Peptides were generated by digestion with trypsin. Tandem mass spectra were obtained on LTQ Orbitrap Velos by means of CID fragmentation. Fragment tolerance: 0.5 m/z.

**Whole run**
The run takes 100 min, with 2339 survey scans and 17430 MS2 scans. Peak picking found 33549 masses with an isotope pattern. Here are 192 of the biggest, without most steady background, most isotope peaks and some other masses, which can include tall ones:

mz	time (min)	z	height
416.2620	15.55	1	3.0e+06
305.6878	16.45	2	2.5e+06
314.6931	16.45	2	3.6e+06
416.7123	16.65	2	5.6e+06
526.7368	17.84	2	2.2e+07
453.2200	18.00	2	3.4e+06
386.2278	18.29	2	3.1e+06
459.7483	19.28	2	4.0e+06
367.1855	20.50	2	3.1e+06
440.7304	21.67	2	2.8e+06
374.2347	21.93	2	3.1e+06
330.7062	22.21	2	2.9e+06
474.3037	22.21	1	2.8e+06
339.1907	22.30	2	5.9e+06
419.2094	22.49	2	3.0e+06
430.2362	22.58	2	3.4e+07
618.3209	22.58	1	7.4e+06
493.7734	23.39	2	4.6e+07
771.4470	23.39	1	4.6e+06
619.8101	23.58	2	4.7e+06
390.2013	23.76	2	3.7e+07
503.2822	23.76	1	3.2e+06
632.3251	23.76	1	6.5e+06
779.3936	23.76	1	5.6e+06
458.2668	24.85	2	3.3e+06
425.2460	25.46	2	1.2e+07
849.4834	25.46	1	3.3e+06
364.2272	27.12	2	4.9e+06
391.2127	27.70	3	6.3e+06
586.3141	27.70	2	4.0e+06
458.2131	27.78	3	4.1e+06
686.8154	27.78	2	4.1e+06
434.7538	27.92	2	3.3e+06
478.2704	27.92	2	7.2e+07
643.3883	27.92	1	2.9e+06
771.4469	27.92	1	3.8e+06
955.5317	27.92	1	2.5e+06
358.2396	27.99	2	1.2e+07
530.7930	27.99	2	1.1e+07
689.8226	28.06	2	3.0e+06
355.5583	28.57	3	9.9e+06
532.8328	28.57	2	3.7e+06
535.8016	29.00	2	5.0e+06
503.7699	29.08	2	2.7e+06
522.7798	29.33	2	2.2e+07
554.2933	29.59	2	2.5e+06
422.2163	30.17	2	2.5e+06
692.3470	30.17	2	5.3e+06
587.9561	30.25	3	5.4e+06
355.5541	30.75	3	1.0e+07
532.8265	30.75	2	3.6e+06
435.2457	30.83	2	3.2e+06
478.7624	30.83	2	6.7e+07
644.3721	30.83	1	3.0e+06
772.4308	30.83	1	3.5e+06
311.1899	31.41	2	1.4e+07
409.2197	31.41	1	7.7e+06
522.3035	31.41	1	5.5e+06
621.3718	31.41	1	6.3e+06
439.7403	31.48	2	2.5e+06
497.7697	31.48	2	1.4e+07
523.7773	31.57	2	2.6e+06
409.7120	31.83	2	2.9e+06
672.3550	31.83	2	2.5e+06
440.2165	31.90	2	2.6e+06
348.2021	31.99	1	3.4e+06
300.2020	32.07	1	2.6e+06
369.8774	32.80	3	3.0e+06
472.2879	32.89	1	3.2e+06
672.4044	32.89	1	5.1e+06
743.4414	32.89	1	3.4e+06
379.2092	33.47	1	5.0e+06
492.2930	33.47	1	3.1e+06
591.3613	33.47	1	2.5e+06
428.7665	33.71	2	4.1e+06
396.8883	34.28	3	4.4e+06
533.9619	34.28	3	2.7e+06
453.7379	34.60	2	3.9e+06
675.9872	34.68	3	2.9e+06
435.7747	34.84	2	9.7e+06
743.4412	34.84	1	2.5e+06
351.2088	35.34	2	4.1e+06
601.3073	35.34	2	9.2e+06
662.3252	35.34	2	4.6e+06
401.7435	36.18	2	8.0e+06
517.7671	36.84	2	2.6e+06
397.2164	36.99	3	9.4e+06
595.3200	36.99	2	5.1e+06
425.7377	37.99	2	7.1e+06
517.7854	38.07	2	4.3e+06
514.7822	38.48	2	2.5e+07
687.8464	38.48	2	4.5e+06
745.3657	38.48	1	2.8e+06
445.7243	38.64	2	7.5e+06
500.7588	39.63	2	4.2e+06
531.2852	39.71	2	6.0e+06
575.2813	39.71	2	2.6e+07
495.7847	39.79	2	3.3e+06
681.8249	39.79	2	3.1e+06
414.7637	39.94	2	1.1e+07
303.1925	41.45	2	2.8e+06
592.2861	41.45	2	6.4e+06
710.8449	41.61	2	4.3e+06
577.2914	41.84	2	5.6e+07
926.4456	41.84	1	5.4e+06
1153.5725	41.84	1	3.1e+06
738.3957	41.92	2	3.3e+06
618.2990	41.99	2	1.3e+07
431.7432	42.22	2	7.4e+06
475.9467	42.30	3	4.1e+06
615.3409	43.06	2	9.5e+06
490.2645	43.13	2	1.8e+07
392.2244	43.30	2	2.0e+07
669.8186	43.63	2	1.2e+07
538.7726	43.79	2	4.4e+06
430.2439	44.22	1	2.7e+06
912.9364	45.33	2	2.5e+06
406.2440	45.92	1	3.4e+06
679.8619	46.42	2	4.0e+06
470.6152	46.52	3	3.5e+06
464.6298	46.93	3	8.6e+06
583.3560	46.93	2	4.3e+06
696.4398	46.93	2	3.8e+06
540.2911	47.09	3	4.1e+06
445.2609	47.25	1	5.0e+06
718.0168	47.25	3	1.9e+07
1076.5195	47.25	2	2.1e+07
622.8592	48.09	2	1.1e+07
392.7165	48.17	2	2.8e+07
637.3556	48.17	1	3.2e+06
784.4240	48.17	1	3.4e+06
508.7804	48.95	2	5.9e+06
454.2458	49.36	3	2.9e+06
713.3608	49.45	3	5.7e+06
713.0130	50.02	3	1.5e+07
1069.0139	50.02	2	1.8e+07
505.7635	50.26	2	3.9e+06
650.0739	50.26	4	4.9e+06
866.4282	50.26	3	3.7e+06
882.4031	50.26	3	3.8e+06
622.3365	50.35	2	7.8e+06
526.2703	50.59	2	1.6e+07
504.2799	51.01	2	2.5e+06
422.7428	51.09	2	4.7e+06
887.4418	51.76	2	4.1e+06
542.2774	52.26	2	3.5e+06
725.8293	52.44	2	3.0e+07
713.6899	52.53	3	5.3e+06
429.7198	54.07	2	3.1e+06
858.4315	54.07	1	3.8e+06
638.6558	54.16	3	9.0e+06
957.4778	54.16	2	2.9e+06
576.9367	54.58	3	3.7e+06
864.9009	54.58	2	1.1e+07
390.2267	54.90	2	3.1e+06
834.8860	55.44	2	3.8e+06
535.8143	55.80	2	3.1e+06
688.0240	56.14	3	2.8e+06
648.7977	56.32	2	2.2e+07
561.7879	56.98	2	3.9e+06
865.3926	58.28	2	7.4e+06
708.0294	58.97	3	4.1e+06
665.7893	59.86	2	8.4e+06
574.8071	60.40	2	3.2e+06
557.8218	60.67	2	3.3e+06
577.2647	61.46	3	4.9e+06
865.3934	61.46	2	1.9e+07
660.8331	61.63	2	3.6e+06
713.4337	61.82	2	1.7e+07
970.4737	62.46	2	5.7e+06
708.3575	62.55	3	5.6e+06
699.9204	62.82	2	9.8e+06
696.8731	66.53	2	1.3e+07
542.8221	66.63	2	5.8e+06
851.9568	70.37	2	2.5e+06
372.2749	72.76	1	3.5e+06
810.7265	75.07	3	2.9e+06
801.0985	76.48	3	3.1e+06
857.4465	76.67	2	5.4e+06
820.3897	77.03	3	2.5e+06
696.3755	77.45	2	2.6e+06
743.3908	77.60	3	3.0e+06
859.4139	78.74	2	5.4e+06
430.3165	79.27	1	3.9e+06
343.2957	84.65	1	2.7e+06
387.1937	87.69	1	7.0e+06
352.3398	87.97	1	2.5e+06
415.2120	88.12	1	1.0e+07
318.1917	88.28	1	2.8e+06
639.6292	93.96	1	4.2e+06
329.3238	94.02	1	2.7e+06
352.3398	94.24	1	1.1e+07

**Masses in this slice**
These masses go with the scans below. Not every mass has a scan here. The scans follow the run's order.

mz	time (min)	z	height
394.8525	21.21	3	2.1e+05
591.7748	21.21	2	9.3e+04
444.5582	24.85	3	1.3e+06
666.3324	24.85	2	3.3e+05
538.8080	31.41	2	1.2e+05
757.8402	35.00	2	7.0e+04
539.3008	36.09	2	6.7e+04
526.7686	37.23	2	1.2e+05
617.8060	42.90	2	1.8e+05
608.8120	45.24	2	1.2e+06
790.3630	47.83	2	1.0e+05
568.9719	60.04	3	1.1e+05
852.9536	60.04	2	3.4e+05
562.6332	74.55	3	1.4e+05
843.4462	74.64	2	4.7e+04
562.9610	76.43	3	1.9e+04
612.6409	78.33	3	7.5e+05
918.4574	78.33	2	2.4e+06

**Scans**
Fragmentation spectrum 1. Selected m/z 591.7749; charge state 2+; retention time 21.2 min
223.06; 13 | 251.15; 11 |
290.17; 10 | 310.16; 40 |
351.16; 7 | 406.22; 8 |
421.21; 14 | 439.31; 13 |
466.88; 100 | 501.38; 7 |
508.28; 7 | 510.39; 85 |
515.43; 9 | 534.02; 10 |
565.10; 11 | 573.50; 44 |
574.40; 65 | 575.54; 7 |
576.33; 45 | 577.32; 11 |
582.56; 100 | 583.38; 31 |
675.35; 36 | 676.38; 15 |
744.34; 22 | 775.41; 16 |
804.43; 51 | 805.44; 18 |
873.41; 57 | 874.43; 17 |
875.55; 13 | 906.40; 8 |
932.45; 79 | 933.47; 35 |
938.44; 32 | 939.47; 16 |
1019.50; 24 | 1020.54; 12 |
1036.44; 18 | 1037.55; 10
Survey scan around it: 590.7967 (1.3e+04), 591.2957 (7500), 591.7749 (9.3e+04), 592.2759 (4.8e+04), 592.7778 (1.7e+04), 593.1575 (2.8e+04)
Call: YSGAEVHEYK
Confidence: 0.99
Peak identities: a2 223.06, b2 251.15, b3-H2O 290.17, y2 310.16, a4 351.16, y3-H2O 421.21, y3 439.31, y8^2+ 466.88, y9-H2O^2+ 501.38, b5 508.28, y9^2+ 510.39, y4 576.33, y4 iso1 577.32, prec-H2O^2+ 582.56, y5 675.35, y5 iso1 676.38, b7 744.34, y6 804.43, y6 iso1 805.44, b8 873.41, b8 iso1 874.43, y8 932.45, y8 iso1 933.47, y9 1019.50, y9 iso1 1020.54, b9 1036.44, b9 iso1 1037.55

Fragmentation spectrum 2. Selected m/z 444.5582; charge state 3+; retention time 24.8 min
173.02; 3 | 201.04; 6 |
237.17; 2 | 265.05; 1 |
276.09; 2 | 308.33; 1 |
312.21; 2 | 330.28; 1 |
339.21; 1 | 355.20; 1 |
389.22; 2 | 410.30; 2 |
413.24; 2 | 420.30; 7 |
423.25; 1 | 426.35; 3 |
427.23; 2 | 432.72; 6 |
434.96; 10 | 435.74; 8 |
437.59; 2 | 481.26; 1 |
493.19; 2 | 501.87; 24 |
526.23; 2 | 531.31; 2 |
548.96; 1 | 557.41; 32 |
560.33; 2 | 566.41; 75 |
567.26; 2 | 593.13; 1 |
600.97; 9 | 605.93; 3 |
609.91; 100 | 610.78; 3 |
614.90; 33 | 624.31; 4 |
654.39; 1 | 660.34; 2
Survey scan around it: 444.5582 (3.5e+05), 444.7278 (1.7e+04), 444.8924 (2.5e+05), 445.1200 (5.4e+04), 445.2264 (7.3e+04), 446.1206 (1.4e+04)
Call: LSEYGQQLHEK
Confidence: 0.99
Peak identities: a2 173.02, b2 201.04, b3-H2O 312.21, y7^2+ 420.30, y8^2+ 501.87, y9-H2O^2+ 557.41, y9^2+ 566.41, y10-H2O^2+ 600.97, y10^2+ 609.91

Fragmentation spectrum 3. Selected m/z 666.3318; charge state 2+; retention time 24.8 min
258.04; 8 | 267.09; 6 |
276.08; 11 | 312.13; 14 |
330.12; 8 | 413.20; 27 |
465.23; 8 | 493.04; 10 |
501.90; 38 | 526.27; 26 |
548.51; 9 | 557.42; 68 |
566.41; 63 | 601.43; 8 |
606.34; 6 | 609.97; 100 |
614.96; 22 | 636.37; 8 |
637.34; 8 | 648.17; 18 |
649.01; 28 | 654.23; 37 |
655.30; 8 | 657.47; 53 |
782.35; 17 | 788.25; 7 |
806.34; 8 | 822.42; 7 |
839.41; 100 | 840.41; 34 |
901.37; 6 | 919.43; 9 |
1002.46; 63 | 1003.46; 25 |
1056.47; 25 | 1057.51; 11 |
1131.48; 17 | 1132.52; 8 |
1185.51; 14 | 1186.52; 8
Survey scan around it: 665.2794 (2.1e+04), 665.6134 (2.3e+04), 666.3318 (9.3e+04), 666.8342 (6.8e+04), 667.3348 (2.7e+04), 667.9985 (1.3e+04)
The same neutral mass as scan 2, at another charge and at about the same time. The peaks in common include scan 2's y8^2+, y9^2+ and y10^2+.
Call: LSEYGQQLHEK
Confidence: 0.99
Peak identities: y2-H2O 258.04, y2 276.08, b3-H2O 312.13, b3 330.12, y3 413.20, a4 465.23, y8^2+ 501.90, y4 526.27, y9-H2O^2+ 557.42, y9^2+ 566.41, y10^2+ 609.97, y5-H2O 636.37, y5 654.23, y5 iso1 655.30, prec-H2O^2+ 657.47, y6 782.35, b7-H2O 788.25, b7 806.34, y7-NH3 822.42, y7 839.41, y7 iso1 840.41, b8-H2O 901.37, b8 919.43, y8 1002.46, y8 iso1 1003.46, b9 1056.47, b9 iso1 1057.51, y9 1131.48, y9 iso1 1132.52, b10 1185.51, b10 iso1 1186.52

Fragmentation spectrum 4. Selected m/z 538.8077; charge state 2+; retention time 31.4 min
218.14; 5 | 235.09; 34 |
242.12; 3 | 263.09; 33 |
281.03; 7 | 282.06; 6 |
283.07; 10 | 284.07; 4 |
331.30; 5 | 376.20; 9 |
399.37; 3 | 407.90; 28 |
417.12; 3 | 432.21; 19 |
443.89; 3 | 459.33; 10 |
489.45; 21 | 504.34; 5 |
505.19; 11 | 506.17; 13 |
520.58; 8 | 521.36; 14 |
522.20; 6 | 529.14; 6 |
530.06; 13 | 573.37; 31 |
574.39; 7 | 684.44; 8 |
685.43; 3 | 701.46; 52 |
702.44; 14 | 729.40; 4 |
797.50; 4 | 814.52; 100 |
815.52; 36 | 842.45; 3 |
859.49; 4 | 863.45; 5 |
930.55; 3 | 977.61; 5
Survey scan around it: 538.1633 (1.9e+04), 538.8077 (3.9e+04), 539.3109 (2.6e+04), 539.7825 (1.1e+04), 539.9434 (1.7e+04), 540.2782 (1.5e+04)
Call: VYLQNGAIAK
Confidence: 0.99
Peak identities: y2 218.14, a2 235.09, b2 263.09, y3 331.30, b3 376.20, y8^2+ 407.90, y5 459.33, y9^2+ 489.45, b4 504.34, prec-H2O^2+ 530.06, y6 573.37, y6 iso1 574.39, y7-NH3 684.44, y7-NH3 iso1 685.43, y7 701.46, y7 iso1 702.44, b7-NH3 729.40, y8-NH3 797.50, y8 814.52, y8 iso1 815.52, b8-NH3 842.45, b8 859.49, b9 930.55, y9 977.61

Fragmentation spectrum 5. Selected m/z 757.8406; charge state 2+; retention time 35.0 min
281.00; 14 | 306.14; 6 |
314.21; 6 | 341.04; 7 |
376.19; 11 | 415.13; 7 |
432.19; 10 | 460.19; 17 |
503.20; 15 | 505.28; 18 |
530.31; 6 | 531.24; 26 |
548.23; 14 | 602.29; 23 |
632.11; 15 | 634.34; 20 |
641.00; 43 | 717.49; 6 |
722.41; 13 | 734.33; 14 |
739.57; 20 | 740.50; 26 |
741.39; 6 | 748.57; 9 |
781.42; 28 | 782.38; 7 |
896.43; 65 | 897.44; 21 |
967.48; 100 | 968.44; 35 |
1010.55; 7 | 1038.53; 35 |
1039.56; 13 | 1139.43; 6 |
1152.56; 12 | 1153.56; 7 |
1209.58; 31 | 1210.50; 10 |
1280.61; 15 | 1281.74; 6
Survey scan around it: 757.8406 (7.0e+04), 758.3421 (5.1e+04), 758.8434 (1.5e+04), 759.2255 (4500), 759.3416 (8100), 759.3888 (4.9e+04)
Call: AYAGNAADFEETQK
Confidence: 0.99
Peak identities: b3 306.14, y3 376.19, b5-NH3 460.19, y4 505.28, b6-H2O 530.31, b6-NH3 531.24, b6 548.23, b7-NH3 602.29, y5 634.34, y12^2+ 641.00, b8-NH3 717.49, y13^2+ 722.41, b8 734.33, y6 781.42, y6 iso1 782.38, y7 896.43, y7 iso1 897.44, y8 967.48, y8 iso1 968.44, b10 1010.55, y9 1038.53, y9 iso1 1039.56, b11 1139.43, y10 1152.56, y10 iso1 1153.56, y11 1209.58, y11 iso1 1210.50, y12 1280.61, y12 iso1 1281.74

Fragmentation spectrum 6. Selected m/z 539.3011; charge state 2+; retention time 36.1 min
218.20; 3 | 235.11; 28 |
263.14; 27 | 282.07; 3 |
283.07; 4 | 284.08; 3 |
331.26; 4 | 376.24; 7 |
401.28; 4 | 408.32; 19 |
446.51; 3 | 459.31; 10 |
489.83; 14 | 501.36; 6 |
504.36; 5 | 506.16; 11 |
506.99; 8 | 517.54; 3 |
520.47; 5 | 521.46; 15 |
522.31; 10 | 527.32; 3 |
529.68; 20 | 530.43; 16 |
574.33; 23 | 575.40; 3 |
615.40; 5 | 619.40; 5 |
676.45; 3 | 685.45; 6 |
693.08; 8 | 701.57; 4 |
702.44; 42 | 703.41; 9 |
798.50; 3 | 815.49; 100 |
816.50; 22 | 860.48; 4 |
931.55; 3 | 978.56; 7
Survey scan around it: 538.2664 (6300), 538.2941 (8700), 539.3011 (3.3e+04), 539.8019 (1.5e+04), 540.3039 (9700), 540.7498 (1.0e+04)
Compared with scan 4, this peptide measures about 0.99 Da heavier. Recurring here: scan 4's b2, b3, b4, y2, y3, y5, y8^2+ and y9^2+.
Call: VYLQN[Deamidated]GAIAK
Confidence: 0.99
Peak identities: y2 218.20, a2 235.11, b2 263.14, y3 331.26, b3 376.24, y8^2+ 408.32, y5 459.31, y9^2+ 489.83, b4 504.36, y6 574.33, y6 iso1 575.40, b5 619.40, b6 676.45, y7-NH3 685.45, y7 702.44, y7 iso1 703.41, y8-NH3 798.50, y8 815.49, y8 iso1 816.50, b8 860.48, b9 931.55, y9 978.56

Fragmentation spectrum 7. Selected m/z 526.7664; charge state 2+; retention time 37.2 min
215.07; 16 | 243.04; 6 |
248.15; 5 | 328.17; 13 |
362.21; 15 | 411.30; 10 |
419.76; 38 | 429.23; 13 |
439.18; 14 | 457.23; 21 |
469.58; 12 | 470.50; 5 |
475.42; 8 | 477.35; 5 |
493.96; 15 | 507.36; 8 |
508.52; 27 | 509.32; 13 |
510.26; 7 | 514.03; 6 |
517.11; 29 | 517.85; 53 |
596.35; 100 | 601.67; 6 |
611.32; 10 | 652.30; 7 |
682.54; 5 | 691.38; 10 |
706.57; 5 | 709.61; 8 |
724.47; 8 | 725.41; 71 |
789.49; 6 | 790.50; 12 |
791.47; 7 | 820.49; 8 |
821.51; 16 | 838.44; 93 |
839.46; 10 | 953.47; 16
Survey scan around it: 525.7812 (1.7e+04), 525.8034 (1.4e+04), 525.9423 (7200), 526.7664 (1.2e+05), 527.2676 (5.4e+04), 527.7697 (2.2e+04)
Call: VDLEAYNTK
Confidence: 0.99
Peak identities: b2 215.07, y2 248.15, b3 328.17, y3 362.21, y7^2+ 419.76, a4 429.23, b4-H2O 439.18, b4 457.23, y8^2+ 477.35, y4-H2O 507.36, prec-H2O^2+ 517.85, y5 596.35, b6 691.38, y6 725.41, y7-H2O 820.49, y7-NH3 821.51, y7 838.44, y7 iso1 839.46, y8 953.47

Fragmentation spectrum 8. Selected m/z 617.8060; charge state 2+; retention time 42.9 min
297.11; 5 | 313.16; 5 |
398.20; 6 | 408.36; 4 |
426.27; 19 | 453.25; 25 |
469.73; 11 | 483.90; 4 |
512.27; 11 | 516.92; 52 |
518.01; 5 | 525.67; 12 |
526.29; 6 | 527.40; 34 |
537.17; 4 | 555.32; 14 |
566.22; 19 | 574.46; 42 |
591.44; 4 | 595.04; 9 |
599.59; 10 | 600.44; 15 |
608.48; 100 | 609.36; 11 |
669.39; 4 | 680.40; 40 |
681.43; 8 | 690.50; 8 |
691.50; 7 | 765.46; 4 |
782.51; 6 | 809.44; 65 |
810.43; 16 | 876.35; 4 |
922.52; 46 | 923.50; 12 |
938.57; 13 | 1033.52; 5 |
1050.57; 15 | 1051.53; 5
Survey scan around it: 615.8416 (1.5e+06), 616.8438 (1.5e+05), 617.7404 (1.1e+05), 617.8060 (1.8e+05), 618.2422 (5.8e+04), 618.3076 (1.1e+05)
Call: SPQLENLRDY
Confidence: 0.99
Peak identities: y2 297.11, b3 313.16, a4 398.20, b4-H2O 408.36, b4 426.27, y3 453.25, b8^2+ 469.73, y8-H2O^2+ 516.92, y8^2+ 525.67, b9^2+ 527.40, b5-H2O 537.17, b5 555.32, y4 566.22, y9^2+ 574.46, prec-H2O^2+ 608.48, b6 669.39, y5 680.40, y5 iso1 681.43, b7-NH3 765.46, b7 782.51, y6 809.44, y6 iso1 810.43, y7 922.52, y7 iso1 923.50, b8 938.57, y8-NH3 1033.52, y8 1050.57, y8 iso1 1051.53

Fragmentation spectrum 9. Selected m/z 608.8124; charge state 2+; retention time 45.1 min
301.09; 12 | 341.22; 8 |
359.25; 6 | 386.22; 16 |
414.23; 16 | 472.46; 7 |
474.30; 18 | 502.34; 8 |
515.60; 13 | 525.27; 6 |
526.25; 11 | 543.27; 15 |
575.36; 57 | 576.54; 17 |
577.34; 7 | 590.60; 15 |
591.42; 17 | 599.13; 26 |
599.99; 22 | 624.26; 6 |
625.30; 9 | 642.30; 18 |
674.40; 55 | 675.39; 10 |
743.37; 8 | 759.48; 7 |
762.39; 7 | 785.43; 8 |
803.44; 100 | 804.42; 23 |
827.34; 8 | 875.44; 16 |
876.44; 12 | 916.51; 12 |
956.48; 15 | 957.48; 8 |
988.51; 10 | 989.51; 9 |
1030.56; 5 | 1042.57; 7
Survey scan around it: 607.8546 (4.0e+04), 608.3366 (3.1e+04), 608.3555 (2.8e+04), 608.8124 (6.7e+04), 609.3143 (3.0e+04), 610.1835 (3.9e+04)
Call: GENIEVTDALR
Confidence: 0.70
Lower-ranked matches: GENIEVTDAIR (0.30)
Leucine and isoleucine cannot be told apart here.
Peak identities (first sequence): b3 301.09, y3-H2O 341.22, y3 359.25, a4 386.22, b4 414.23, y4 474.30, b5-H2O 525.27, b5-NH3 526.25, b5 543.27, y5 575.36, y5 iso1 576.54, b6-H2O 624.26, b6-NH3 625.30, b6 642.30, y6 674.40, y6 iso1 675.39, b7 743.37, y7-H2O 785.43, y7 803.44, y7 iso1 804.42, y8 916.51, y9 1030.56, b10 1042.57

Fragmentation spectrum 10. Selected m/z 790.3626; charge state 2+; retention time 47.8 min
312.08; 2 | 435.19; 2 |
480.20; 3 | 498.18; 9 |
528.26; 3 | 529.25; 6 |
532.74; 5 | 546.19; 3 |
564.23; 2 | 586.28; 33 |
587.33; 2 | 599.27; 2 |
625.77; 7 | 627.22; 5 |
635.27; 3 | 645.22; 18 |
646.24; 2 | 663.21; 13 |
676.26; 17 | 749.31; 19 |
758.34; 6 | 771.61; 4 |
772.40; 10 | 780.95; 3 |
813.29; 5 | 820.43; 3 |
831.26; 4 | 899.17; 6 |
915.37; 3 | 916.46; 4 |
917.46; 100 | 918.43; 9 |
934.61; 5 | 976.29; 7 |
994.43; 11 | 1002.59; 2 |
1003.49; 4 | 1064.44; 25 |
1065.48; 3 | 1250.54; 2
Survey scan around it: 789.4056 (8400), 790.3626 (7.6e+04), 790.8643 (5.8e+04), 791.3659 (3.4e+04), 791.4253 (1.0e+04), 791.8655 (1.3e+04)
Call: EVTWM[Oxidation]PAYGPEQR
Confidence: 0.99
Peak identities: b3-H2O 312.08, b4-H2O 498.18, y4 529.25, y9^2+ 532.74, y5 586.28, y5 iso1 587.33, y10^2+ 625.77, a5 635.27, b5-H2O 645.22, b5 663.21, y11^2+ 676.26, y6 749.31, b7-H2O 813.29, y7 820.43, b7 831.26, y8 917.46, y8 iso1 918.43, b8 994.43, y9 1064.44, y9 iso1 1065.48, y10 1250.54

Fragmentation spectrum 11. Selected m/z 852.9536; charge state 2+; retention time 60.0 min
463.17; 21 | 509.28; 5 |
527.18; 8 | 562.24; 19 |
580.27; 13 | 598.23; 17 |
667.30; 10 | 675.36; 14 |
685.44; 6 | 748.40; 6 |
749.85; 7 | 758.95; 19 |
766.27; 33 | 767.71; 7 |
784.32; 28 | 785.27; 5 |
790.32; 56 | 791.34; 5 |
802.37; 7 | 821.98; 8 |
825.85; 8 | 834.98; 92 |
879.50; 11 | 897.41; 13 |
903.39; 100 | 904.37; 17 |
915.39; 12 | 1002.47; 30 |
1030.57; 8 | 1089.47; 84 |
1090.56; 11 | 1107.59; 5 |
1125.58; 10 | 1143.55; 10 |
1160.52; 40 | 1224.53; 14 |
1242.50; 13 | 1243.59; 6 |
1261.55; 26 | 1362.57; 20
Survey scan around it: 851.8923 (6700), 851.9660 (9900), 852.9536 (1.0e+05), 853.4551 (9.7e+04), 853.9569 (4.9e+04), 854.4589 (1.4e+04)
Call: VATATTASVLDIVNSDK
Confidence: 0.99
Peak identities: y4 463.17, b6-H2O 527.18, y5 562.24, b7-H2O 598.23, y6 675.36, b8-H2O 685.44, y15-H2O^2+ 758.95, y15^2+ 767.71, b9-H2O 784.32, b9-H2O iso1 785.27, y7 790.32, y7 iso1 791.34, b9 802.37, b10-H2O 897.41, y8 903.39, y8 iso1 904.37, b10 915.39, y9 1002.47, b11 1030.57, y10 1089.47, y10 iso1 1090.56, b12-H2O 1125.58, b12 1143.55, y11 1160.52, b13-H2O 1224.53, b13 1242.50, y12 1261.55, y13 1362.57

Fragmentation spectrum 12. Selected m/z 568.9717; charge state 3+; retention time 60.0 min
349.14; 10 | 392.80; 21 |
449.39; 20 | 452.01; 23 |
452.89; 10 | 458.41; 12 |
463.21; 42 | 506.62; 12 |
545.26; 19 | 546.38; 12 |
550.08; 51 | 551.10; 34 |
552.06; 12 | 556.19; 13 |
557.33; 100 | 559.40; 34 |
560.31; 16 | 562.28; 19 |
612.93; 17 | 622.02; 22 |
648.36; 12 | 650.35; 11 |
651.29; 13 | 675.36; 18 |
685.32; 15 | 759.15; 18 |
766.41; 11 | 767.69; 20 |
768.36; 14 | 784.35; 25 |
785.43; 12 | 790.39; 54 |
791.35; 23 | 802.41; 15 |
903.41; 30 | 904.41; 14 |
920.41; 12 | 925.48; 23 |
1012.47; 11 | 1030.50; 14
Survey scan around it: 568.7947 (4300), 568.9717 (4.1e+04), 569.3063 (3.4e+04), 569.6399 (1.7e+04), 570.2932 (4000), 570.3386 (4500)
The same neutral mass as scan 11, at another charge and at about the same time. Shared peaks include scan 11's b9, b11, y4, y5, y6, y7 and y8.
Call: VATATTASVLDIVNSDK
Confidence: 0.99
Peak identities: y3 349.14, b9-H2O^2+ 392.80, b10-H2O^2+ 449.39, b10^2+ 458.41, y4 463.21, b6 or y10^2+ 545.26, y5 562.28, b13-H2O^2+ 612.93, b13^2+ 622.02, y6 675.36, b8-H2O 685.32, y15^2+ 768.36, y7 790.39, y7 iso1 791.35, b9 802.41, y8 903.41, y8 iso1 904.41, b11-H2O 1012.47, b11 1030.50

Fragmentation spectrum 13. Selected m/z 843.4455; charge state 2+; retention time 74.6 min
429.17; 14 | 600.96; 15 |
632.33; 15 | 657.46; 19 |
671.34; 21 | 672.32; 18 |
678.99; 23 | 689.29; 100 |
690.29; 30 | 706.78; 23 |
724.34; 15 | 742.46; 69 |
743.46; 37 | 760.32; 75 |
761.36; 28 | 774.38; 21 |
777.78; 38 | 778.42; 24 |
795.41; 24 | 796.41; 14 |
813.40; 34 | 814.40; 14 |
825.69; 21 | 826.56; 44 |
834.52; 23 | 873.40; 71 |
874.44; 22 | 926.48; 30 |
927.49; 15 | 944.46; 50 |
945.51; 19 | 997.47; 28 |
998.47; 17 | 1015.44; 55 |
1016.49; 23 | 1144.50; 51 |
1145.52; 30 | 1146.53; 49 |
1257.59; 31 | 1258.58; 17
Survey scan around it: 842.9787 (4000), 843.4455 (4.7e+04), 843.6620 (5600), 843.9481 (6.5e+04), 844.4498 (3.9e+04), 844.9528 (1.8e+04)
Call: SLEVIEAALAGFNHSK
Confidence: 0.99
Peak identities: b4 429.17, y5 632.33, b6 671.34, y13^2+ 678.99, y6 689.29, y6 iso1 690.29, b7-H2O 724.34, b7 742.46, b7 iso1 743.46, y7 760.32, y7 iso1 761.36, b8-H2O 795.41, b8-H2O iso1 796.41, b8 813.40, b8 iso1 814.40, prec-H2O^2+ 834.52, y8 873.40, y8 iso1 874.44, b9 926.48, b9 iso1 927.49, y9 944.46, y9 iso1 945.51, b10 997.47, y10 1015.44, y10 iso1 1016.49, y11 1144.50, y11 iso1 1145.52, y12 1257.59, y12 iso1 1258.58

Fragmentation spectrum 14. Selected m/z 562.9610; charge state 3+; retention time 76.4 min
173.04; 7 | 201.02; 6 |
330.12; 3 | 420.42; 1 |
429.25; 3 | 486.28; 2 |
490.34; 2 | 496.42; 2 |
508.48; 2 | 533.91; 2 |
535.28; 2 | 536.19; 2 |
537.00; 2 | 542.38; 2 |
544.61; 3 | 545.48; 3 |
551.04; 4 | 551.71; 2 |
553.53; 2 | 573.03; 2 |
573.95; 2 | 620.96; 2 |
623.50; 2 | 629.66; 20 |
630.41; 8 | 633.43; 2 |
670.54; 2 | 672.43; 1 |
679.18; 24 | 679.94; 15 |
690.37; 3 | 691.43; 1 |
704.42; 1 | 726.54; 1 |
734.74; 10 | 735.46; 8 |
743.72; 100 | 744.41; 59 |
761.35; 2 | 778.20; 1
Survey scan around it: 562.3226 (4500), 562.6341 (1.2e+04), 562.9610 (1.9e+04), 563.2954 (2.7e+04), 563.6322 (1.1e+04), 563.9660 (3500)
Call: SLEVIEAALAGFN[Deamidated]HSK
Confidence: 0.95
Peak identities: a2 173.04, b2 201.02, b3 330.12, b4 429.25, y12-H2O^2+ 620.96, y12^2+ 629.66, y13-H2O^2+ 670.54, y13^2+ 679.18, y6 690.37, y6 iso1 691.43, y14-H2O^2+ 734.74, y14^2+ 743.72, y7 761.35

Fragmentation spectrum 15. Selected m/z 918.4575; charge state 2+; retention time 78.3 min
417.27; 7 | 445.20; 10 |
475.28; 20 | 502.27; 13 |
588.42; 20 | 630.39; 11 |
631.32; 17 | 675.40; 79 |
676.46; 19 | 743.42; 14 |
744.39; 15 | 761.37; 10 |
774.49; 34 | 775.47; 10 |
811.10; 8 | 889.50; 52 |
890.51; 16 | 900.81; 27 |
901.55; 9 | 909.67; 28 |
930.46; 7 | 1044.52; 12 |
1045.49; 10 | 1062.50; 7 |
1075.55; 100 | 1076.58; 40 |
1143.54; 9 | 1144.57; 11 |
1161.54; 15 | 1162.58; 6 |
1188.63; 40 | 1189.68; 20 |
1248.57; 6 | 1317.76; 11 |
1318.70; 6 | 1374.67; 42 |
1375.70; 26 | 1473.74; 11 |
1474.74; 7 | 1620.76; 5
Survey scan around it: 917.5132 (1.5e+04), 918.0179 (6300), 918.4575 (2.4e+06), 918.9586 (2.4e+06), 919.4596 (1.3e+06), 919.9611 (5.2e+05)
Call: QSFVGEIWDVSLWNR
Confidence: 0.99
Peak identities: b4-NH3 445.20, y3 475.28, b5-NH3 502.27, y4 588.42, b6-H2O 630.39, b6-NH3 631.32, y5 675.40, y5 iso1 676.46, b7-H2O 743.42, b7-NH3 744.39, b7 761.37, y6 774.49, y6 iso1 775.47, y13^2+ 811.10, y7 889.50, y7 iso1 890.51, prec-H2O^2+ 909.67, b8-NH3 930.46, b9-H2O 1044.52, b9 1062.50, y8 1075.55, y8 iso1 1076.58, b10-H2O 1143.54, b10-NH3 1144.57, b10 1161.54, b10 iso1 1162.58, y9 1188.63, y9 iso1 1189.68, b11 1248.57, y10 1317.76, y10 iso1 1318.70, y11 1374.67, y11 iso1 1375.70, y12 1473.74, y12 iso1 1474.74, y13 1620.76

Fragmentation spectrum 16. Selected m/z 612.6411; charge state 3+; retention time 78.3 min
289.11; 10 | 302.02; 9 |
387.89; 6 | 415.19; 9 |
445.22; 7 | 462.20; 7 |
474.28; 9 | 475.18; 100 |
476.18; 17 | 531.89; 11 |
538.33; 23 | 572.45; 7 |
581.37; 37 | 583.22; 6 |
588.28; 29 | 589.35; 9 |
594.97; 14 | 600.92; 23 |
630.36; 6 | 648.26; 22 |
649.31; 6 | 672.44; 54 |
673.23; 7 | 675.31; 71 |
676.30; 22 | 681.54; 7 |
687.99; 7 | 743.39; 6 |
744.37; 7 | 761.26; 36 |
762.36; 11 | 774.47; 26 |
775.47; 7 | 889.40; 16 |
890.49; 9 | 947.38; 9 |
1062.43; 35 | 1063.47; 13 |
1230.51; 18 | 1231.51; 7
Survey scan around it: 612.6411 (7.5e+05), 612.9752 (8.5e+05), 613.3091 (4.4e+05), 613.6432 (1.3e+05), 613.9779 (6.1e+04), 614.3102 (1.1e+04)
Same neutral mass as scan 15, at another charge and at about the same time. Recurring here: scan 15's b7, b9, y3, y4, y5 and y7.
Call: QSFVGEIWDVSLWNR
Confidence: 0.99
Peak identities: y2 289.11, y6^2+ 387.89, b4 462.20, b8^2+ 474.28, y3 475.18, y3 iso1 476.18, b9^2+ 531.89, y8^2+ 538.33, b10-H2O^2+ 572.45, b10^2+ 581.37, y4 588.28, y4 iso1 589.35, y9^2+ 594.97, b6-H2O 630.36, b6 648.26, b6 iso1 649.31, b12-H2O^2+ 672.44, y5 675.31, y5 iso1 676.30, b12^2+ 681.54, y11^2+ 687.99, b7-H2O 743.39, b7-NH3 744.37, b7 761.26, b7 iso1 762.36, y6 or b13^2+ 774.47, y7 889.40, y7 iso1 890.49, b8 947.38, b9 1062.43, b9 iso1 1063.47, b11-H2O 1230.51

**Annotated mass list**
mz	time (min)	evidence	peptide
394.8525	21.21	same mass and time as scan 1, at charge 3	YSGAEVHEYK
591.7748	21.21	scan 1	YSGAEVHEYK
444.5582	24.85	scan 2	LSEYGQQLHEK
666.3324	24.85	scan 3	LSEYGQQLHEK
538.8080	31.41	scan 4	VYLQNGAIAK
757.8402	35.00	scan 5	AYAGNAADFEETQK
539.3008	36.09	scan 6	VYLQN[Deamidated]GAIAK
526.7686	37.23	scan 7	VDLEAYNTK
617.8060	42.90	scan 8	SPQLENLRDY
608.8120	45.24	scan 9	GENIEVTDALR (I or L uncertain)
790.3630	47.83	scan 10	EVTWM[Oxidation]PAYGPEQR
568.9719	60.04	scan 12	VATATTASVLDIVNSDK
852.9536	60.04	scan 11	VATATTASVLDIVNSDK
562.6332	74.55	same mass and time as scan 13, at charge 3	SLEVIEAALAGFNHSK
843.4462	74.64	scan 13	SLEVIEAALAGFNHSK
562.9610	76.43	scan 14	SLEVIEAALAGFN[Deamidated]HSK
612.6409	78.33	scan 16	QSFVGEIWDVSLWNR
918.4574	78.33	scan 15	QSFVGEIWDVSLWNR